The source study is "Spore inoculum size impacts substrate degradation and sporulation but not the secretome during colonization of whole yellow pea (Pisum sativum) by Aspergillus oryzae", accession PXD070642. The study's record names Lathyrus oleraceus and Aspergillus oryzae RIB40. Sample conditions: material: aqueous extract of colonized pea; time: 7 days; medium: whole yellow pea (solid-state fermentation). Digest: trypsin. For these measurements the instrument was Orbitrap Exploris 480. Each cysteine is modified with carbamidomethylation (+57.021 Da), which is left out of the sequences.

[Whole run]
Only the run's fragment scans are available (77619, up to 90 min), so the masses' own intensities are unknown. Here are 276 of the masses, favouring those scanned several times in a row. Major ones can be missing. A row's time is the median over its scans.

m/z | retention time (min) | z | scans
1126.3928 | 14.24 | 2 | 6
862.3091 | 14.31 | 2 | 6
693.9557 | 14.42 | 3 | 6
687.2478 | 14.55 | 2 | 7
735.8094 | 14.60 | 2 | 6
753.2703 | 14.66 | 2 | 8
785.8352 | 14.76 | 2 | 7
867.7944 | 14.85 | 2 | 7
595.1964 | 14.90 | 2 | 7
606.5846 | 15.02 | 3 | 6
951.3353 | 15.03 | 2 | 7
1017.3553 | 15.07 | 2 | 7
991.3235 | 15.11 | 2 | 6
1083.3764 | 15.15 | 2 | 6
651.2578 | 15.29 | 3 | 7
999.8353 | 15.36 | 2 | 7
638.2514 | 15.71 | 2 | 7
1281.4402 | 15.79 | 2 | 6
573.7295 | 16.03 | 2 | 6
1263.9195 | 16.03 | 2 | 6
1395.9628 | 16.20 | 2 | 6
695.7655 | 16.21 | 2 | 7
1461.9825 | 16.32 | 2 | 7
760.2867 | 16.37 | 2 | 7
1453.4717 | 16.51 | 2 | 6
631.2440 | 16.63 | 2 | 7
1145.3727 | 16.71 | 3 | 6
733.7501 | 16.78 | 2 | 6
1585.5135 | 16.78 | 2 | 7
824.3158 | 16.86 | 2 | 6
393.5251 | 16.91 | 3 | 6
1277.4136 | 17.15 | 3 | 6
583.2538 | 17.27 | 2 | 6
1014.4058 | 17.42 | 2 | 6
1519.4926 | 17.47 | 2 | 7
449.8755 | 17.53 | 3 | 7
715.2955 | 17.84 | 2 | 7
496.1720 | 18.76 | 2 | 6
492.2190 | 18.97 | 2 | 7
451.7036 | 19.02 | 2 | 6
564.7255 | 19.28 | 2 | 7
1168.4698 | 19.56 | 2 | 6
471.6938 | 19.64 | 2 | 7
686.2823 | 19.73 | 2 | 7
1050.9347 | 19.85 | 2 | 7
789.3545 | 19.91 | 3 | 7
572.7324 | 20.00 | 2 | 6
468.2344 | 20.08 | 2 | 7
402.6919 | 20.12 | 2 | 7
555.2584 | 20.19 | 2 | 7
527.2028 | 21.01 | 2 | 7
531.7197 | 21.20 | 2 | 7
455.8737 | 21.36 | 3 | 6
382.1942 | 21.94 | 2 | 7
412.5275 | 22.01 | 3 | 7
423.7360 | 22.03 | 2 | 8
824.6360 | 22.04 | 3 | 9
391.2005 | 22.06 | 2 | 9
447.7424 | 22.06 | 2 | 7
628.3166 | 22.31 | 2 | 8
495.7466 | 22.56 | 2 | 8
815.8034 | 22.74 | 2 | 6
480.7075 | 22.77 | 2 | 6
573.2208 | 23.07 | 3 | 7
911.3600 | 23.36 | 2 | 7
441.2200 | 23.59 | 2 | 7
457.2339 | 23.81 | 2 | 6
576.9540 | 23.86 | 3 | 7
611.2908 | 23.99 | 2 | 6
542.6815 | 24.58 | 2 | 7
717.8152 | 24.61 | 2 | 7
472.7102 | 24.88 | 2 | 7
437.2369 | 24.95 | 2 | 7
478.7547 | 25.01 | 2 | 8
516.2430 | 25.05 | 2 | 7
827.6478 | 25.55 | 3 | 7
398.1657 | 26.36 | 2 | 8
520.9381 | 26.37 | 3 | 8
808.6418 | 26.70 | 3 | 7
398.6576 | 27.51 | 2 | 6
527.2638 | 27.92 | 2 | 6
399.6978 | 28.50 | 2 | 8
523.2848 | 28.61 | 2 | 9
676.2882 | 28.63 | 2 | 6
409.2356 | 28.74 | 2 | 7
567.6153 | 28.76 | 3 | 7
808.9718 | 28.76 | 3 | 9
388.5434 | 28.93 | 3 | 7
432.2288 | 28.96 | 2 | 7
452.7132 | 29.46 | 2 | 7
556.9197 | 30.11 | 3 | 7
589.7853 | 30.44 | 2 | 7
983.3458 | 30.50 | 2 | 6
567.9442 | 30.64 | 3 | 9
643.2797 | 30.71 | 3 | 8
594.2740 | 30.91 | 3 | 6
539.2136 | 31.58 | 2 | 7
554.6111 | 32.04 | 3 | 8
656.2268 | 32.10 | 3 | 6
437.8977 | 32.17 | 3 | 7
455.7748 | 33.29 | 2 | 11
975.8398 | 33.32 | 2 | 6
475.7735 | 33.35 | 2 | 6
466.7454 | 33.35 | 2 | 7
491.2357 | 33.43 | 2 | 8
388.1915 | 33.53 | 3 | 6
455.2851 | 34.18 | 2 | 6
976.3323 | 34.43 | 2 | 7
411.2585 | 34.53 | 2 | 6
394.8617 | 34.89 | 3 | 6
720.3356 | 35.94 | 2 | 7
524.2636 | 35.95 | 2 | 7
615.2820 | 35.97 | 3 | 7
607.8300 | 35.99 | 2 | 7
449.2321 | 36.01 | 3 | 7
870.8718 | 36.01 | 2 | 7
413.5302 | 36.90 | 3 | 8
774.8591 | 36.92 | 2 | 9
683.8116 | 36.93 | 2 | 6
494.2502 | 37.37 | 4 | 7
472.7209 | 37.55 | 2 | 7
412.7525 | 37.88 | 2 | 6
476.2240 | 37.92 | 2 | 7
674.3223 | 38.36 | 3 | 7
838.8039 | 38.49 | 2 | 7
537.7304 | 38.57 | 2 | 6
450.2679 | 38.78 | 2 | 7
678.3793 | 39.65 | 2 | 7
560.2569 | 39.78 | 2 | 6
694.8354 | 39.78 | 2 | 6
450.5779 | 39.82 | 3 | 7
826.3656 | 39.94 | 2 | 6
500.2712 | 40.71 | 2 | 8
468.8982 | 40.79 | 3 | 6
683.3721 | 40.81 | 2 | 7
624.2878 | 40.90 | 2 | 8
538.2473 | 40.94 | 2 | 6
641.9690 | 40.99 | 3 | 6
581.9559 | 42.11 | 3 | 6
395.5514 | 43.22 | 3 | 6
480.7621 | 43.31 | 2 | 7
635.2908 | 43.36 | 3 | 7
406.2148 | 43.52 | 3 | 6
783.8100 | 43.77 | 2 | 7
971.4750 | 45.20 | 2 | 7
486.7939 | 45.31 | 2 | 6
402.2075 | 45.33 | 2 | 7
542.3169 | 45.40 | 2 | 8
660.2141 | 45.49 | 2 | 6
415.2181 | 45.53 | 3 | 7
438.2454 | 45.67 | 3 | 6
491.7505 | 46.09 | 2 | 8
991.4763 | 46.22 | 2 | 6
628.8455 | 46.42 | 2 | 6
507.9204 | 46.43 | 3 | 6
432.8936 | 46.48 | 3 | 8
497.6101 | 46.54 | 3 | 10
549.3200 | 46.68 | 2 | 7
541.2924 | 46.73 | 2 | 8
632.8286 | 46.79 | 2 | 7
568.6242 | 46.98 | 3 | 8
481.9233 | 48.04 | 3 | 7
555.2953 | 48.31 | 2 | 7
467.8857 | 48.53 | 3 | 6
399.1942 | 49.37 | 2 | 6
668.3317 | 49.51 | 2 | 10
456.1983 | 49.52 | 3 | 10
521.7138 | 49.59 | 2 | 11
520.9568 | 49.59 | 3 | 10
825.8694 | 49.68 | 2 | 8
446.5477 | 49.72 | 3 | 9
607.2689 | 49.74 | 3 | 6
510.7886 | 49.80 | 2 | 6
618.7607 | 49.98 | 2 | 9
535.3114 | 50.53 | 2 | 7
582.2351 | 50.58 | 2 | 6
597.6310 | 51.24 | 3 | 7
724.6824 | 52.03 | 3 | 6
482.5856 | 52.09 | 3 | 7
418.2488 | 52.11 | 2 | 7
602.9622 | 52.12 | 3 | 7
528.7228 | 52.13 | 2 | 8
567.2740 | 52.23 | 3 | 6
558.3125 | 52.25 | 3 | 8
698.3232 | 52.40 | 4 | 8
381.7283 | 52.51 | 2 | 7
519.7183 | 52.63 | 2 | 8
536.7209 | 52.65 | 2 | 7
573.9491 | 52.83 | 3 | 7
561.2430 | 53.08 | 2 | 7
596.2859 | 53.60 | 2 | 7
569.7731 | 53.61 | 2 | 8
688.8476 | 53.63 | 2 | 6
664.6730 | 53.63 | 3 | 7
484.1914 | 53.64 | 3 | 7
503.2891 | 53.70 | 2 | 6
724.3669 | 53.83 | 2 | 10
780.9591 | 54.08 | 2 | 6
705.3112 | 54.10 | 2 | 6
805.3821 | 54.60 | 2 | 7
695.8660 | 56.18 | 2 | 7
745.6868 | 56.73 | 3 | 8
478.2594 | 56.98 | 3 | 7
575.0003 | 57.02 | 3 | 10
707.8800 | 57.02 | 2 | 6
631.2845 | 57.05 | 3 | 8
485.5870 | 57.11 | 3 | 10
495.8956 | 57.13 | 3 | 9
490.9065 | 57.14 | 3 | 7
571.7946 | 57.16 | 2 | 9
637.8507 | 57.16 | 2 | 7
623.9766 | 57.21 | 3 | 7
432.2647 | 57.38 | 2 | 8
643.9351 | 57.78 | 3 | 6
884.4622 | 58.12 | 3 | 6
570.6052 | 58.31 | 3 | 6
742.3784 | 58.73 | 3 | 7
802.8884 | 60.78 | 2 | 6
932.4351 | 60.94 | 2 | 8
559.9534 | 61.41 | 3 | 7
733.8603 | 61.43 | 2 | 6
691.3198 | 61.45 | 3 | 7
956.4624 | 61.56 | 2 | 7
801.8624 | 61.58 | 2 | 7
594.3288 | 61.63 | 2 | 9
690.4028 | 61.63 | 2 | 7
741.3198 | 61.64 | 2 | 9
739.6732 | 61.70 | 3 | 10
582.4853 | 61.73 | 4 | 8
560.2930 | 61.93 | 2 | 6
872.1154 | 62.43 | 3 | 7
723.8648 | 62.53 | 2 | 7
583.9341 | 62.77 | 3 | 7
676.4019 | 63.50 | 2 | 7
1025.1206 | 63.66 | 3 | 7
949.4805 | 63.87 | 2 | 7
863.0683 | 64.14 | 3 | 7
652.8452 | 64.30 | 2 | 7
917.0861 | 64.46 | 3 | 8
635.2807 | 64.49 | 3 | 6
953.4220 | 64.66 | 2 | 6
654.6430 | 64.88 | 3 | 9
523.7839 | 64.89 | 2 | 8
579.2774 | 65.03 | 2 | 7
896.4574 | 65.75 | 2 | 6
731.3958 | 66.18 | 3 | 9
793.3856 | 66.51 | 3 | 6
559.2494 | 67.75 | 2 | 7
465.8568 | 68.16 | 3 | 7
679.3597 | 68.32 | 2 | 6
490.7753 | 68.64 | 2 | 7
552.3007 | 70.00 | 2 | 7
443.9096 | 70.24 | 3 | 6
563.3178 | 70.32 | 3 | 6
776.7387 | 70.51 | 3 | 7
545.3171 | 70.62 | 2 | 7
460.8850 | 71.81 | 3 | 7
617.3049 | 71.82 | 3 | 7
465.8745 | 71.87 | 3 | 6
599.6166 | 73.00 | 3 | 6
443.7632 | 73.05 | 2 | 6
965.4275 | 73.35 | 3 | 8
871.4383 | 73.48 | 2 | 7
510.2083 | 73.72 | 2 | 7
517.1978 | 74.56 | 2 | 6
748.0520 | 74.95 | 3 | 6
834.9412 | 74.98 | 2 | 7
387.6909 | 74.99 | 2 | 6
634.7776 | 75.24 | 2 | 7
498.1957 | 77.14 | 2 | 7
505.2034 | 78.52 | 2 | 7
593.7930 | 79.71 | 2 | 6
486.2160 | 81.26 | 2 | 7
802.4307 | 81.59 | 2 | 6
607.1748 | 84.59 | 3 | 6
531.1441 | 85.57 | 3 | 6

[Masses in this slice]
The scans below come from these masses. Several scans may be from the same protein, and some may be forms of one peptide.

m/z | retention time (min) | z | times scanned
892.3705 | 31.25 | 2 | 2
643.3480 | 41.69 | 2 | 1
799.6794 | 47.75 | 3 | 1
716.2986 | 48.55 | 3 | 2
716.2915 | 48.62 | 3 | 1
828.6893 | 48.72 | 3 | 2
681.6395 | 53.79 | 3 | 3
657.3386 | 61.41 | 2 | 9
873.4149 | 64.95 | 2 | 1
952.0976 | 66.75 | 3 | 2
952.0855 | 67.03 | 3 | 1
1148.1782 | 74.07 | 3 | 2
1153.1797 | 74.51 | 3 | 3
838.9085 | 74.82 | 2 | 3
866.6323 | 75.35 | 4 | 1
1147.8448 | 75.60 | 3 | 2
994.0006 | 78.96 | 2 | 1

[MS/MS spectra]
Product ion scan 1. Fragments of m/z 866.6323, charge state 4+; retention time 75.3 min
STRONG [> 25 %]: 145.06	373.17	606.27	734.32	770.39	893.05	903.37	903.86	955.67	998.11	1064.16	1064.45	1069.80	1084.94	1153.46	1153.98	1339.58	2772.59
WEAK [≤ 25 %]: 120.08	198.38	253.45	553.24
Identified fragments: 120.08 imm. F, 145.06 b2, 373.17 b4, 606.27 y5, 734.32 y6, 903.37 y16++, 1084.94 y19++, 1153.46 y20++
Suggested sequence: SGLDTNSLLGSIHTFDPAAACDDTTFQPCSSR plus a sodium ion in place of a proton (+21.982 Da), site not determined 40%; other 60%
Protein: glucan 1,4-alpha-glucosidase (AO090003000321, Q2ULP9), if the peptide is right

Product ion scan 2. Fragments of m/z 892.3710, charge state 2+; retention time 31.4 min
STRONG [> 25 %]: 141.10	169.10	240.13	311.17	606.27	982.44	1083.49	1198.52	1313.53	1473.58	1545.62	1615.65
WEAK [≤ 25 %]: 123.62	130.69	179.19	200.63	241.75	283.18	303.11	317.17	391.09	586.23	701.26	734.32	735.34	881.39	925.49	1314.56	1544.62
Identified fragments: 141.10 a2, 169.10 b2, 240.13 b3, 283.18 a4, 311.17 b4, 391.09 internal CDD, 586.23 b6, 606.27 y5, 701.26 b7, 734.32 y6, 881.39 y7, 982.44 y8, 1083.49 y9, 1198.52 y10, 1473.58 y12, 1544.62 y13, 1545.62 y13 isotope, 1615.65 y14
Suggested sequence: PAAACDDTTFQPCSSR 99%
Protein: glucan 1,4-alpha-glucosidase (AO090003000321, Q2ULP9)

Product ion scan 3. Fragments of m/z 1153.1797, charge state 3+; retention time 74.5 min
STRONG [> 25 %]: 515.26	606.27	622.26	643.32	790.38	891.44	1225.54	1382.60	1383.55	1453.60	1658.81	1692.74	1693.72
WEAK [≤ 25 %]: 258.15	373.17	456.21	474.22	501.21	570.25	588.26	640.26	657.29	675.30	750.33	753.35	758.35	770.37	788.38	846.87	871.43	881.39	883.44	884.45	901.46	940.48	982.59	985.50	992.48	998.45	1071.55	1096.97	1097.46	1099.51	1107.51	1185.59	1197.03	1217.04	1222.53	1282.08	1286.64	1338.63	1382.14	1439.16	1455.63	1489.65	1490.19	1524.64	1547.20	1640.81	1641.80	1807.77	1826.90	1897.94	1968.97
Identified fragments: 258.15 b3, 373.17 b4, 456.21 b5-H2O, 474.22 b5, 501.21 internal HTFD, 570.25 b6-H2O, 588.26 b6, 622.26 y5, 657.29 b7-H2O, 675.30 b7, 750.33 y6, 770.37 b8-H2O, 788.38 b8, 883.44 b9-H2O, 884.45 b9-NH3, 901.46 b9, 940.48 b10-H2O, 998.45 y8, 1640.81 b16-H2O, 1641.80 b16-NH3, 1658.81 b16, 1826.90 b18, 1897.94 b19, 1968.97 b20
Suggested sequence: SGLDTNSLLGSIHTFDPAAACDDTTFQP(ox)CSSR 35%; other 65%
Protein: glucan 1,4-alpha-glucosidase (AO090003000321, Q2ULP9), if the peptide is right

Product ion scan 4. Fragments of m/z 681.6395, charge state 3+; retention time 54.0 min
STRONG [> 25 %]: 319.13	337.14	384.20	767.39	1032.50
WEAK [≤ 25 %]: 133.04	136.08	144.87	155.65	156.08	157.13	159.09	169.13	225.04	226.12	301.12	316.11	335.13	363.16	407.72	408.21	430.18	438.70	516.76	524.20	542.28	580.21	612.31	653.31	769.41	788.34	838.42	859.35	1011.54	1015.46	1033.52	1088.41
Identified fragments: 133.04 imm. C(cam), 156.08 y1, 157.13 a2, 316.11 y2, 384.20 y6++, 542.28 y4, 653.31 y5-NH3, 767.39 y6, 788.34 b7, 838.42 y7, 859.35 b8, 1088.41 b10-H2O
Suggested sequence: ALGEECQACSVAPQILCH 90%
Protein: glucan 1,4-alpha-glucosidase (AO090003000321, Q2ULP9)

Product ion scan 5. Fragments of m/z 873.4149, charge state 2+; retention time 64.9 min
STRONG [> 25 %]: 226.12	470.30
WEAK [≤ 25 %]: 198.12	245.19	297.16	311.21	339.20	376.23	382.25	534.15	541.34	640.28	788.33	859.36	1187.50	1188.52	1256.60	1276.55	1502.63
Relative to scan 4, the neutral mass is about 297.08 Da lighter. The peaks in common include scan 4's b7 and b8. Shifted by that mass: scan 4's y7 to 541.34 (y5 here).
Identified fragments: 198.12 internal PQ-CO, 226.12 internal PQ, 245.19 y2, 297.16 internal APQ, 339.20 internal PQI, 470.30 y4, 541.34 y5, 788.33 b7, 859.36 b8, 1187.50 b11-H2O, 1276.55 b12
Suggested sequence: ALGEECQACSVAPQIL 90%
Protein: glucan 1,4-alpha-glucosidase (AO090003000321, Q2ULP9)

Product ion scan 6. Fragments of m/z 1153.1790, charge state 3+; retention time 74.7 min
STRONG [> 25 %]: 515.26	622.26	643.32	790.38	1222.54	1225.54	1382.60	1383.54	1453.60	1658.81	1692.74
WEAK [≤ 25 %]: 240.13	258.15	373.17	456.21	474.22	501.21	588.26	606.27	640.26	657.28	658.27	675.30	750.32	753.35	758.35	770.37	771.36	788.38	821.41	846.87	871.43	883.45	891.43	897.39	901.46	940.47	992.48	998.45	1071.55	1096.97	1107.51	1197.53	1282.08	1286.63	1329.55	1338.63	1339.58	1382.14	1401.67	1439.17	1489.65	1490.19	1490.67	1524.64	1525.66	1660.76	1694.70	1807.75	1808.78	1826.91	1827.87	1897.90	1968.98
Identified fragments: 240.13 b3-H2O, 258.15 b3, 373.17 b4, 456.21 b5-H2O, 474.22 b5, 501.21 internal HTFD, 588.26 b6, 622.26 y5, 657.28 b7-H2O, 658.27 b7-NH3, 675.30 b7, 750.32 y6, 770.37 b8-H2O, 771.36 b8-NH3, 788.38 b8, 821.41 b16-NH3++, 883.45 b9-H2O, 897.39 y7, 901.46 b9, 940.47 b10-H2O, 998.45 y8, 1329.55 y11, 1658.81 b16, 1826.91 b18, 1897.90 b19, 1968.98 b20
Suggested sequence: SGLDTNSLLGSIHTFDPAAACDDTTFQP(ox)CSSR 70%; other 30%
Protein: glucan 1,4-alpha-glucosidase (AO090003000321, Q2ULP9), if the peptide is right

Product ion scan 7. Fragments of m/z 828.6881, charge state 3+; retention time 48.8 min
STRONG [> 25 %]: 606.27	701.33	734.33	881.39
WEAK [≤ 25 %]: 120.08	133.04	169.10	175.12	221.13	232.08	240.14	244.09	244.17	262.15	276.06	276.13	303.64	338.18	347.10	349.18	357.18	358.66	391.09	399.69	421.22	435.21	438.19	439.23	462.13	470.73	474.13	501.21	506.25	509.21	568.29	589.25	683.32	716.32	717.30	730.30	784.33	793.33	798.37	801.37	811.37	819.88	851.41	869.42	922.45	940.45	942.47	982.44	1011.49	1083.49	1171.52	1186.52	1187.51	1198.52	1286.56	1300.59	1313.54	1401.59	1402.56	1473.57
Against scan 2, the neutral mass is about 700.32 Da heavier. Shared peaks include scan 2's y5, y6, y7, y8, y9, y10 and y12. Shifted by that mass: scan 2's b2 to 869.42 (b8 here), b3 to 940.45 (b9 here), b4 to 1011.49 (b10 here), b6 to 1286.56 (b12 here), b7 to 1401.59 (b13 here).
Identified fragments: 120.08 imm. F, 133.04 imm. C(cam), 169.10 internal PA, 175.12 y1, 232.08 internal AC, 240.14 internal PAA, 262.15 y2, 276.06 internal CD, 276.13 internal FQ, 303.64 y5++, 338.18 b3, 347.10 internal ACD, 349.18 y3, 358.66 y6-H2O++, 391.09 internal CDD, 399.69 b7++, 421.22 b4-H2O, 435.21 b8++, 439.23 b4, 462.13 internal ACDD, 470.73 b9++, 501.21 internal HTFD, 506.25 b10++, 509.21 y4, 568.29 b5-H2O, 606.27 y5, 701.33 b6, 716.32 y6-H2O, 717.30 y6-NH3, 734.33 y6, 793.33 b15-H2O++, 798.37 b7, 851.41 b8-H2O, 869.42 b8, 881.39 y7, 922.45 b9-H2O, 940.45 b9, 982.44 y8, 1011.49 b10, 1083.49 y9, 1171.52 b11, 1198.52 y10, 1286.56 b12, 1313.54 y11, 1401.59 b13, 1473.57 y12
Suggested sequence: SIHTFDPAAACDDTTFQPCSSR 99%
Protein: glucan 1,4-alpha-glucosidase (AO090003000321, Q2ULP9)

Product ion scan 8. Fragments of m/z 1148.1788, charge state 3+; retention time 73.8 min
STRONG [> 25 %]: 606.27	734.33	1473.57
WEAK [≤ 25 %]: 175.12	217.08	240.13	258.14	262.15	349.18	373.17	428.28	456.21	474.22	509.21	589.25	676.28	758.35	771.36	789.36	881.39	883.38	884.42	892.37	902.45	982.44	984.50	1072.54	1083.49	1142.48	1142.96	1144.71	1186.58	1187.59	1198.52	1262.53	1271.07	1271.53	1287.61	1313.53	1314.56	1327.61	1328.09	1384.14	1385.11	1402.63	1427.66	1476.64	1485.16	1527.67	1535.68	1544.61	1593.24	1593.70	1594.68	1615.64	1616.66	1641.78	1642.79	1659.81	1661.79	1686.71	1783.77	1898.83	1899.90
Against scan 7, the neutral mass is about 958.47 Da heavier. The peaks in common include that scan's y5, y6, y7, y8, y9, y10, y11 and y12. Shifted by that mass: that scan's b6 to 1659.81 (b16 here).
Identified fragments: 175.12 y1, 217.08 internal DT, 240.13 b3-H2O, 258.14 b3, 262.15 y2, 349.18 y3, 373.17 b4, 456.21 b5-H2O, 474.22 b5, 509.21 y4, 589.25 b6, 606.27 y5, 676.28 b7, 734.33 y6, 771.36 b8-H2O, 789.36 b8, 881.39 y7, 883.38 y16-H2O++, 884.42 b9-H2O, 892.37 y16++, 902.45 b9, 982.44 y8, 1083.49 y9, 1142.48 y20++, 1198.52 y10, 1262.53 y23-NH3++, 1271.07 y23++, 1313.53 y11, 1327.61 y24++, 1384.14 y25++, 1427.66 y26++, 1473.57 y12, 1476.64 y27-NH3++, 1485.16 y27++, 1535.68 y28++, 1544.61 y13, 1615.64 y14, 1641.78 b16-H2O, 1642.79 b16-H2O isotope, 1659.81 b16, 1686.71 y15, 1783.77 y16
Suggested sequence: SGLDTN(deam)SLLGSIHTFDPAAACDDTTFQPCSSR 98%
Protein: glucan 1,4-alpha-glucosidase (AO090003000321, Q2ULP9)

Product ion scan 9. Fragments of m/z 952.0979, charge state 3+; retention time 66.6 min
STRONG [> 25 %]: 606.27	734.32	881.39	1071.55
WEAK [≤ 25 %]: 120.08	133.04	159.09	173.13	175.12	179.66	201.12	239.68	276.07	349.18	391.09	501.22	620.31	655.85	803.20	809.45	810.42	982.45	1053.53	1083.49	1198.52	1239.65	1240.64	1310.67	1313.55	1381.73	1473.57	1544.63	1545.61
Relative to scan 7, the neutral mass is about 370.23 Da heavier. The peaks in common include scan 7's y5, y6, y7, y8, y9, y10, y11 and y12. Moved by the same mass, divided by the ion's charge: that scan's b4 to 809.45 (b8 here), b6 to 1071.55 (b10 here), b8 to 1239.65 (b12 here), b8++ to 620.31 (b12++ here), b9 to 1310.67 (b13 here).
Identified fragments: 120.08 imm. F, 133.04 imm. C(cam), 173.13 a2, 175.12 y1, 201.12 b2, 276.07 internal CD, 349.18 y3, 391.09 internal CDD, 606.27 y5, 620.31 b12++, 655.85 b13++, 734.32 y6, 809.45 b8, 881.39 y7, 982.45 y8, 1053.53 b10-H2O, 1071.55 b10, 1083.49 y9, 1198.52 y10, 1239.65 b12, 1310.67 b13, 1313.55 y11, 1381.73 b14, 1473.57 y12, 1544.63 y13
Suggested sequence: SLLGSIHTFDPAAACDDTTFQPCSSR 99%
Protein: glucan 1,4-alpha-glucosidase (AO090003000321, Q2ULP9)

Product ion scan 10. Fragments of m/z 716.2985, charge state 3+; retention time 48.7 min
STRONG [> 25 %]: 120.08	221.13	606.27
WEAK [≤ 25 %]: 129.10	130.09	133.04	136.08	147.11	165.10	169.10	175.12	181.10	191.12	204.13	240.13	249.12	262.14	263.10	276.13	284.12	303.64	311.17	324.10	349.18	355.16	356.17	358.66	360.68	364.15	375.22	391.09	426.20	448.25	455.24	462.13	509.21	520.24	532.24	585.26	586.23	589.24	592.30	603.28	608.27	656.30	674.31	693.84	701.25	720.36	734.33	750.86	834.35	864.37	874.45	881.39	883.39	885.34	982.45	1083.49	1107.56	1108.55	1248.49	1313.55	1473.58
Relative to scan 7, this peptide measures about 337.17 Da lighter. Shared peaks include that scan's y5, y5++, y6, y7, y8, y9, y11 and y12. Moved by the same mass: that scan's b8 to 532.24 (b5 here), b9 to 603.28 (b6 here), b10 to 674.31 (b7 here), b11 to 834.35 (b8 here).
Identified fragments: 120.08 imm. F, 133.04 imm. C(cam), 169.10 internal PA, 175.12 y1, 221.13 a2, 240.13 internal PAA, 249.12 b2, 263.10 internal FD, 276.13 internal FQ, 284.12 internal DPA, 303.64 y5++, 311.17 internal PAAA, 349.18 y3, 355.16 internal DPAA, 358.66 y6-H2O++, 364.15 b3, 391.09 internal CDD, 462.13 internal ACDD, 509.21 y4, 532.24 b5, 586.23 internal PAAACD, 589.24 y5-NH3, 603.28 b6, 606.27 y5, 656.30 b7-H2O, 674.31 b7, 734.33 y6, 834.35 b8, 864.37 y7-NH3, 881.39 y7, 982.45 y8, 1083.49 y9, 1248.49 b12-H2O, 1313.55 y11, 1473.58 y12
Suggested sequence: TFDPAAACDDTTFQPCSSR 99%
Protein: glucan 1,4-alpha-glucosidase (AO090003000321, Q2ULP9)

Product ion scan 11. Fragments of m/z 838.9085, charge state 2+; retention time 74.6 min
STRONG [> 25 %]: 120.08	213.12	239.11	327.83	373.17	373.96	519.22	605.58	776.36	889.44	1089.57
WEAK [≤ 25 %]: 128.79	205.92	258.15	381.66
Identified fragments: 120.08 imm. F, 239.11 internal HT, 258.15 b3, 373.17 b4, 519.22 y4, 776.36 y7, 889.44 y8, 1089.57 y10
Suggested sequence: SGLDTNSLLGSIHTFD 90%
Protein: glucan 1,4-alpha-glucosidase (AO090003000321, Q2ULP9)

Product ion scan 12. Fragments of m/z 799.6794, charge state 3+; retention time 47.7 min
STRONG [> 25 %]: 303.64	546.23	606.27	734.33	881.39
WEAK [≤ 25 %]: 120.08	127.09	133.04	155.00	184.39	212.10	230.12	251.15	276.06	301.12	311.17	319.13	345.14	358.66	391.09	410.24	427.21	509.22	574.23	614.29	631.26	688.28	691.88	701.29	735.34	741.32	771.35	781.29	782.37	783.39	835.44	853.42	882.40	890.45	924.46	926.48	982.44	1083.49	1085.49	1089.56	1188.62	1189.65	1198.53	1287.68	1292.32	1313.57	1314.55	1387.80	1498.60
Against scan 7, this peptide measures about 87.03 Da lighter. Shared peaks include that scan's y4, y5, y5++, y6, y7, y8, y9 and y10. Shifted by that mass, divided by the ion's charge: scan 7's b3 to 251.15 (b2 here), b6 to 614.29 (b5 here), b8 to 782.37 (b7 here), b9 to 853.42 (b8 here), b9++ to 427.21 (b8++ here).
Identified fragments: 120.08 imm. F, 133.04 imm. C(cam), 251.15 b2, 276.06 internal CD, 303.64 y5++, 311.17 internal PAAA, 358.66 y6-H2O++, 391.09 internal CDD, 427.21 b8++, 509.22 y4, 606.27 y5, 614.29 b5, 734.33 y6, 782.37 b7, 853.42 b8, 881.39 y7, 924.46 b9, 982.44 y8, 1083.49 y9, 1198.53 y10, 1314.55 b12
Suggested sequence: IHTFDPAAACDDTTFQPCSSR 99%
Protein: glucan 1,4-alpha-glucosidase (AO090003000321, Q2ULP9)

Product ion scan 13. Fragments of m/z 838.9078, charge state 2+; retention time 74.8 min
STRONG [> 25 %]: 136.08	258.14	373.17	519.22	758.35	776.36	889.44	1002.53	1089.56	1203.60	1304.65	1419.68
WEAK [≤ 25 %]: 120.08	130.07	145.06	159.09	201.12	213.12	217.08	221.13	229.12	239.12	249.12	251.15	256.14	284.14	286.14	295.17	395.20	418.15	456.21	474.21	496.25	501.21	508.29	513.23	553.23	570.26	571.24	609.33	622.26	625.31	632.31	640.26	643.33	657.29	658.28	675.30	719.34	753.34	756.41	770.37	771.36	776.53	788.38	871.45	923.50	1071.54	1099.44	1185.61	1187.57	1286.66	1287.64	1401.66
Same precursor as scan 11 and at about the same time. Shared peaks include that scan's b3, b4, y4, y7, y8 and y10.
Identified fragments: 120.08 imm. F, 145.06 b2, 201.12 internal SL, 217.08 internal DT, 221.13 internal TF-CO, 229.12 internal LD, 239.12 internal HT, 249.12 internal TF, 251.15 internal IH, 258.14 b3, 286.14 internal GLD, 373.17 b4, 395.20 internal GSIH, 418.15 internal DTNS, 456.21 b5-H2O, 474.21 b5, 501.21 y4-H2O, 519.22 y4, 570.26 b6-H2O, 571.24 b6-NH3, 632.31 y5, 657.29 b7-H2O, 658.28 b7-NH3, 675.30 b7, 719.34 y6, 758.35 y7-H2O, 770.37 b8-H2O, 771.36 b8-NH3, 776.36 y7, 788.38 b8, 889.44 y8, 1002.53 y9, 1071.54 y10-H2O, 1089.56 y10, 1203.60 y11, 1304.65 y12, 1401.66 y13-H2O, 1419.68 y13
Suggested sequence: SGLDTNSLLGSIHTFD 99%
Protein: glucan 1,4-alpha-glucosidase (AO090003000321, Q2ULP9)

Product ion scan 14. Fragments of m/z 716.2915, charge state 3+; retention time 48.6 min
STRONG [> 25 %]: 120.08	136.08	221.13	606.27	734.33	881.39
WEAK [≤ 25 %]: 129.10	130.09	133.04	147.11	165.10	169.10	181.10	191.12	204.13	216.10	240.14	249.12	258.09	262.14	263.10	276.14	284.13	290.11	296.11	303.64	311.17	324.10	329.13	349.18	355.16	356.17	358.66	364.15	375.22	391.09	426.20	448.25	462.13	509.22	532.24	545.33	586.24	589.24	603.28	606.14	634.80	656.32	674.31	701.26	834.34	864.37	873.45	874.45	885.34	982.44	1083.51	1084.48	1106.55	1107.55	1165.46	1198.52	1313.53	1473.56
The same precursor as scan 10 and at about the same time. Recurring here: that scan's y4, y5, y5++, y6, y7, y8, y11 and y12.
Identified fragments: 120.08 imm. F, 133.04 imm. C(cam), 169.10 internal PA, 221.13 a2, 240.14 internal PAA, 249.12 b2, 258.09 internal PC, 263.10 internal FD, 276.14 internal FQ, 284.13 internal DPA, 303.64 y5++, 311.17 internal PAAA, 349.18 y3, 355.16 internal DPAA, 358.66 y6-H2O++, 364.15 b3, 391.09 internal CDD, 462.13 internal ACDD, 509.22 y4, 532.24 b5, 589.24 y5-NH3, 603.28 b6, 606.27 y5, 656.32 b7-H2O, 674.31 b7, 734.33 y6, 834.34 b8, 864.37 y7-NH3, 881.39 y7, 982.44 y8, 1165.46 b11, 1198.52 y10, 1313.53 y11, 1473.56 y12
Suggested sequence: TFDPAAACDDTTFQPCSSR 90%
Protein: glucan 1,4-alpha-glucosidase (AO090003000321, Q2ULP9)

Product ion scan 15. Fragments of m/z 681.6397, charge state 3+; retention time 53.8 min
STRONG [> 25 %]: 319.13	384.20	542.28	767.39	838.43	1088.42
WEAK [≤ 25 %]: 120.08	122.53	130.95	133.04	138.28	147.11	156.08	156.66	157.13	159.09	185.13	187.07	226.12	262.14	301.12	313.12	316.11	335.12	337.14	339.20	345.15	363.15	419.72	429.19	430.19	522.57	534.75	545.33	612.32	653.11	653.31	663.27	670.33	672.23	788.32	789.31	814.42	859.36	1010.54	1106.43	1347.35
Same precursor as scan 4 and at about the same time. Shared peaks include scan 4's b7, b8, y1, y2, y4, y6, y6++ and y7.
Identified fragments: 133.04 imm. C(cam), 156.08 y1, 157.13 a2, 185.13 b2, 187.07 internal GE, 226.12 internal PQ, 316.11 y2, 339.20 internal PQI, 384.20 y6++, 419.72 y7++, 429.19 y3, 542.28 y4, 612.32 internal PQILC, 653.31 y5-NH3, 670.33 y5, 767.39 y6, 788.32 b7, 838.43 y7, 859.36 b8, 1088.42 b10-H2O, 1106.43 b10
Suggested sequence: ALGEECQACSVAPQILCH 99%
Protein: glucan 1,4-alpha-glucosidase (AO090003000321, Q2ULP9)

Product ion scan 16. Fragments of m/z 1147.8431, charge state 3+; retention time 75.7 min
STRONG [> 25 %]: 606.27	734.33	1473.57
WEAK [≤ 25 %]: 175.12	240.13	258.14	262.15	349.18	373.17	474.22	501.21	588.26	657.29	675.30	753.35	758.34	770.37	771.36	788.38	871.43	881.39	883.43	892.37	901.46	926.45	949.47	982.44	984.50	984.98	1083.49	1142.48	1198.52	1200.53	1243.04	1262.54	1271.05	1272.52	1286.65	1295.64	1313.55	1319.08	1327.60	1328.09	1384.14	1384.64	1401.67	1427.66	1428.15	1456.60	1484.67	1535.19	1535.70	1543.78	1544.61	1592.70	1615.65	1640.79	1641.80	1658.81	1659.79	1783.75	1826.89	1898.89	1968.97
Relative to scan 8, this peptide measures about 1.01 Da lighter. The peaks in common include that scan's y14, y16, y16++, y20++, y23++, y24++, y25++ and y26++. Shifted by that mass, divided by the ion's charge: scan 8's b9 to 901.46, b16 to 1658.81, y27++ to 1484.67, y28++ to 1535.19.
Identified fragments: 175.12 y1, 240.13 b3-H2O, 258.14 b3, 262.15 y2, 349.18 y3, 373.17 b4, 474.22 b5, 588.26 b6, 606.27 y5, 657.29 b7-H2O, 675.30 b7, 734.33 y6, 770.37 b8-H2O, 771.36 b8-NH3, 788.38 b8, 881.39 y7, 892.37 y16++, 901.46 b9, 949.47 b19++, 982.44 y8, 984.98 b20++, 1083.49 y9, 1142.48 y20++, 1198.52 y10, 1262.54 y23-NH3++, 1271.05 y23++, 1295.64 b13, 1313.55 y11, 1319.08 y24-NH3++, 1327.60 y24++, 1328.09 y24++ isotope, 1384.14 y25++, 1384.64 y25++ isotope, 1427.66 y26++, 1473.57 y12, 1484.67 y27++, 1535.19 y28++, 1535.70 y28++ isotope, 1543.78 b15, 1544.61 y13, 1592.70 y29++, 1615.65 y14, 1640.79 b16-H2O, 1641.80 b16-NH3, 1658.81 b16, 1783.75 y16, 1826.89 b18, 1968.97 b20
Suggested sequence: SGLDTNSLLGSIHTFDPAAACDDTTFQPCSSR 99%
Protein: glucan 1,4-alpha-glucosidase (AO090003000321, Q2ULP9)

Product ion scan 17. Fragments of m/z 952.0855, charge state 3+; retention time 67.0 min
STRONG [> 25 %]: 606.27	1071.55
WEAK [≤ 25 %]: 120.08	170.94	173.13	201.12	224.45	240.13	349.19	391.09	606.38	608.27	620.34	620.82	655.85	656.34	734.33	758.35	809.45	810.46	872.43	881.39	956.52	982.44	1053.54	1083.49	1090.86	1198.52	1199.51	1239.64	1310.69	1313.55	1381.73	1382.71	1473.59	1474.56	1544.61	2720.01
The same precursor as scan 9 and at about the same time. Shared peaks include that scan's y6, y7, y8, y9, y10, y11, y12 and y13.
Identified fragments: 120.08 imm. F, 173.13 a2, 201.12 b2, 240.13 internal PAA, 349.19 y3, 391.09 internal CDD, 606.27 y5, 655.85 b13++, 734.33 y6, 809.45 b8, 881.39 y7, 956.52 b9, 982.44 y8, 1053.54 b10-H2O, 1071.55 b10, 1083.49 y9, 1198.52 y10, 1239.64 b12, 1310.69 b13, 1313.55 y11, 1381.73 b14, 1473.59 y12, 1544.61 y13
Suggested sequence: SLLGSIHTFDPAAACDDTTFQPCSSR 90%
Protein: glucan 1,4-alpha-glucosidase (AO090003000321, Q2ULP9)

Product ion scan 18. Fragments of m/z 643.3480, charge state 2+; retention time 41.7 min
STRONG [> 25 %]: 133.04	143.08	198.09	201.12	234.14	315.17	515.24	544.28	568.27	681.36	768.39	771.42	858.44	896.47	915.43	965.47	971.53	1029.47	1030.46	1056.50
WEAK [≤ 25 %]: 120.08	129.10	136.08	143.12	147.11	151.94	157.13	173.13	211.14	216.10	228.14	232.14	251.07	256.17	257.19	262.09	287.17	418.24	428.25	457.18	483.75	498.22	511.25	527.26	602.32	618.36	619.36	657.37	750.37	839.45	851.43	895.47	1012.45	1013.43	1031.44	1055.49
Identified fragments: 198.09 b3-H2O, 216.10 b3, 232.14 y2, 287.17 a4, 315.17 b4, 428.25 b5, 527.26 y5-NH3, 544.28 y5, 657.37 y6, 771.42 y7, 839.45 b9, 858.44 y8, 971.53 y9
Suggested sequence: GSAVLSNLPTNGR 99%
Protein: glucan 1,4-alpha-glucosidase (AO090003000321, Q2ULP9)

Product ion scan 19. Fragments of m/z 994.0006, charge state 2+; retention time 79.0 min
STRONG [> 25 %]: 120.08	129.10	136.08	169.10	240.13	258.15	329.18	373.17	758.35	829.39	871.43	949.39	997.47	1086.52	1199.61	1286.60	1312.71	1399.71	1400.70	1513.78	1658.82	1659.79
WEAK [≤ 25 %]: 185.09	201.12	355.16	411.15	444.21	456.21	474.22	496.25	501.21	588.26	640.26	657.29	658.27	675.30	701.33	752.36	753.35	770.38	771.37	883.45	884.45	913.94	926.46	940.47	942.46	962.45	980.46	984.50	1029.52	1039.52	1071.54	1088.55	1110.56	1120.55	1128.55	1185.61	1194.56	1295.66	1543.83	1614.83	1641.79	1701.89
Against scan 11, the neutral mass is about 310.18 Da heavier. Recurring here: that scan's b3 and b4. Moved by the same mass: that scan's y4 to 829.39 (y8 here), y7 to 1086.52 (y11 here), y8 to 1199.61 (y12 here).
Identified fragments: 120.08 imm. F, 169.10 internal PA, 201.12 internal SL, 240.13 b3-H2O, 258.15 b3, 329.18 y4, 355.16 b4-H2O, 373.17 b4, 444.21 y5, 456.21 b5-H2O, 474.22 b5, 501.21 internal HTFD, 588.26 b6, 657.29 b7-H2O, 658.27 b7-NH3, 675.30 b7, 770.38 b8-H2O, 829.39 y8, 883.45 b9-H2O, 884.45 b9-NH3, 913.94 b18++, 940.47 b10-H2O, 942.46 y9, 1029.52 y10, 1086.52 y11, 1199.61 y12, 1295.66 b13, 1312.71 y13, 1399.71 y14, 1513.78 y15, 1614.83 y16, 1641.79 b16-NH3, 1658.82 b16
Suggested sequence: SGLDTNSLLGSIHTFDPAAA 90%
Protein: glucan 1,4-alpha-glucosidase (AO090003000321, Q2ULP9)

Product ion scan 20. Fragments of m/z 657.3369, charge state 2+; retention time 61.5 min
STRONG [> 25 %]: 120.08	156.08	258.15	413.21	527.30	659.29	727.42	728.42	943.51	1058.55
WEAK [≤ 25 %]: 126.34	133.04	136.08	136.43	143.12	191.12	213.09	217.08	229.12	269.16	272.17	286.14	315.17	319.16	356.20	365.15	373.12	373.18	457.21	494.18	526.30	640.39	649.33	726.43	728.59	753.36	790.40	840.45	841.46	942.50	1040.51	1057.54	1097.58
Against scan 13, the neutral mass is about 363.14 Da lighter. Recurring here: scan 13's b3 and b4. Moved by the same mass: scan 13's y4 to 156.08 (y1 here), y5 to 269.16 (y2 here), y6 to 356.20 (y3 here), y7 to 413.21 (y4 here), y8 to 526.30 (y5 here).
Identified fragments: 156.08 y1, 258.15 b3, 269.16 y2, 286.14 internal GLD, 356.20 y3, 373.18 b4, 413.21 y4, 526.30 y5, 726.43 y7, 840.45 y8
Suggested sequence: SGLDTNSLLGSIH 99%
Protein: glucan 1,4-alpha-glucosidase (AO090003000321, Q2ULP9)

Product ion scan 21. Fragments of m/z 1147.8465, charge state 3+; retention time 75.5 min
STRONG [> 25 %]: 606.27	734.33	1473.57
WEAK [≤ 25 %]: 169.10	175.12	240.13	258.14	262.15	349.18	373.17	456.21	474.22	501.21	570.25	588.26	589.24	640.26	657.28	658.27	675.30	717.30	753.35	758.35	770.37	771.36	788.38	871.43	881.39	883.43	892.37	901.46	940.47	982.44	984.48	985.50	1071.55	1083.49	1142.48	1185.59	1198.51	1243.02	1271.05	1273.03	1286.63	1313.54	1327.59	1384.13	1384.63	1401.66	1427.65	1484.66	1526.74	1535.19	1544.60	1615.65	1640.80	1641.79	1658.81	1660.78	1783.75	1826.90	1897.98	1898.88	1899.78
Same precursor as scan 16 and at about the same time. Recurring here: that scan's y16++, y20++, y23++, y24++, y25++, y26++, y27++ and y28++.
Identified fragments: 169.10 internal PA, 175.12 y1, 240.13 b3-H2O, 258.14 b3, 262.15 y2, 349.18 y3, 373.17 b4, 456.21 b5-H2O, 474.22 b5, 501.21 internal HTFD, 570.25 b6-H2O, 588.26 b6, 589.24 y5-NH3, 606.27 y5, 657.28 y11++, 658.27 b7-NH3, 675.30 b7, 717.30 y6-NH3, 734.33 y6, 770.37 b8-H2O, 771.36 b8-NH3, 788.38 b8, 881.39 y7, 892.37 y16++, 901.46 b9, 940.47 b10-H2O, 982.44 y8, 1083.49 y9, 1142.48 y20++, 1198.51 y10, 1271.05 y23++, 1313.54 y11, 1327.59 y24++, 1384.13 y25++, 1384.63 y25++ isotope, 1427.65 y26++, 1473.57 y12, 1484.66 y27++, 1526.74 b15-NH3, 1535.19 y28++, 1544.60 y13, 1615.65 y14, 1640.80 b16-H2O, 1641.79 b16-NH3, 1658.81 b16, 1783.75 y16, 1826.90 b18
Suggested sequence: SGLDTNSLLGSIHTFDPAAACDDTTFQPCSSR 99%
Protein: glucan 1,4-alpha-glucosidase (AO090003000321, Q2ULP9)

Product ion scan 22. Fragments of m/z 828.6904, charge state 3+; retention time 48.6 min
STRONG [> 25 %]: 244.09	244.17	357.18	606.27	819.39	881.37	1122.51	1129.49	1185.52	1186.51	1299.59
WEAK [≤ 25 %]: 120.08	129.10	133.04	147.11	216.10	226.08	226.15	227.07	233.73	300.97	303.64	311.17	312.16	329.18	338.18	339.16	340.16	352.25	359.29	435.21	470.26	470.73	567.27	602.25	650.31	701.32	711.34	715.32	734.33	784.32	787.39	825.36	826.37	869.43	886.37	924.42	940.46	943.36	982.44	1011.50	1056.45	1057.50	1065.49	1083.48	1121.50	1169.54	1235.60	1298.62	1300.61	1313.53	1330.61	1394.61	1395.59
Same precursor as scan 7 and at about the same time. Recurring here: that scan's b9++, b10, y5, y5++, y6, y8, y9 and y11.
Identified fragments: 120.08 imm. F, 133.04 imm. C(cam), 303.64 y5++, 311.17 internal PAAA, 338.18 b3, 435.21 b8++, 470.73 b9++, 606.27 y5, 701.32 b6, 734.33 y6, 869.43 b8, 940.46 b9, 982.44 y8, 1011.50 b10, 1065.49 y9-H2O, 1083.48 y9, 1313.53 y11
Suggested sequence: SIHTFDPAAACDDTTFQPCSSR 90%
Protein: glucan 1,4-alpha-glucosidase (AO090003000321, Q2ULP9)

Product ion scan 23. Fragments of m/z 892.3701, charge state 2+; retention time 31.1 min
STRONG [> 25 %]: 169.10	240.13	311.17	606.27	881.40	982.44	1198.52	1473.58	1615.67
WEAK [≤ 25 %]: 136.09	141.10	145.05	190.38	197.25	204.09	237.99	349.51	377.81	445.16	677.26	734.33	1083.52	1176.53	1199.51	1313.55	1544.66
The same precursor as scan 2 and at about the same time. Shared peaks include scan 2's b4, y5, y6, y7, y8, y10, y12 and y14.
Identified fragments: 141.10 a2, 169.10 b2, 240.13 b3, 311.17 b4, 606.27 y5, 734.33 y6, 881.40 y7, 982.44 y8, 1083.52 y9, 1198.52 y10, 1313.55 y11, 1473.58 y12, 1615.67 y14
Suggested sequence: PAAACDDTTFQPCSSR 99%
Protein: glucan 1,4-alpha-glucosidase (AO090003000321, Q2ULP9)

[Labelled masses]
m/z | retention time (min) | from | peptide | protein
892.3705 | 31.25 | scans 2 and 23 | PAAACDDTTFQPCSSR | glucan 1,4-alpha-glucosidase (Q2ULP9)
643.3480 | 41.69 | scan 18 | GSAVLSNLPTNGR | glucan 1,4-alpha-glucosidase (Q2ULP9)
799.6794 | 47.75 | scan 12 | IHTFDPAAACDDTTFQPCSSR | glucan 1,4-alpha-glucosidase (Q2ULP9)
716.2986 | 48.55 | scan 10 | TFDPAAACDDTTFQPCSSR | glucan 1,4-alpha-glucosidase (Q2ULP9)
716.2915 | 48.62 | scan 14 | TFDPAAACDDTTFQPCSSR | glucan 1,4-alpha-glucosidase (Q2ULP9)
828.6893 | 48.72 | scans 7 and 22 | SIHTFDPAAACDDTTFQPCSSR | glucan 1,4-alpha-glucosidase (Q2ULP9)
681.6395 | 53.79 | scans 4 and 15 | ALGEECQACSVAPQILCH | glucan 1,4-alpha-glucosidase (Q2ULP9)
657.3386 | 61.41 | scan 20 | SGLDTNSLLGSIH | glucan 1,4-alpha-glucosidase (Q2ULP9)
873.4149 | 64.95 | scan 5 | ALGEECQACSVAPQIL | glucan 1,4-alpha-glucosidase (Q2ULP9)
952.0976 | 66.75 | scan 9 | SLLGSIHTFDPAAACDDTTFQPCSSR | glucan 1,4-alpha-glucosidase (Q2ULP9)
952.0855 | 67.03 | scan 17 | SLLGSIHTFDPAAACDDTTFQPCSSR | glucan 1,4-alpha-glucosidase (Q2ULP9)
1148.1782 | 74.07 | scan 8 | SGLDTN(deam)SLLGSIHTFDPAAACDDTTFQPCSSR | glucan 1,4-alpha-glucosidase (Q2ULP9)
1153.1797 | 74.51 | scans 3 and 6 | SGLDTNSLLGSIHTFDPAAACDDTTFQP(ox)CSSR (uncertain) | glucan 1,4-alpha-glucosidase (Q2ULP9), if the peptide is right
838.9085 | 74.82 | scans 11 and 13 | SGLDTNSLLGSIHTFD | glucan 1,4-alpha-glucosidase (Q2ULP9)
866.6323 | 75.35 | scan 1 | SGLDTNSLLGSIHTFDPAAACDDTTFQPCSSR + a sodium ion in place of a proton (+21.982 Da) (site open) (only a guess) | glucan 1,4-alpha-glucosidase (Q2ULP9), if the peptide is right
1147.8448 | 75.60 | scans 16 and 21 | SGLDTNSLLGSIHTFDPAAACDDTTFQPCSSR | glucan 1,4-alpha-glucosidase (Q2ULP9)
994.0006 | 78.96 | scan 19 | SGLDTNSLLGSIHTFDPAAA | glucan 1,4-alpha-glucosidase (Q2ULP9)

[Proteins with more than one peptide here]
- Scans 2, 4, 5, 7, 8, 9, 10, 11, 12, 13, 14, 15, 16, 17, 18, 19, 20, 21, 22 and 23: 12 peptides of glucan 1,4-alpha-glucosidase (AO090003000321, Q2ULP9). These scans cover residues 232-249 and 256-300 of its 493 residues. Scans 1, 3 and 6 may belong here too.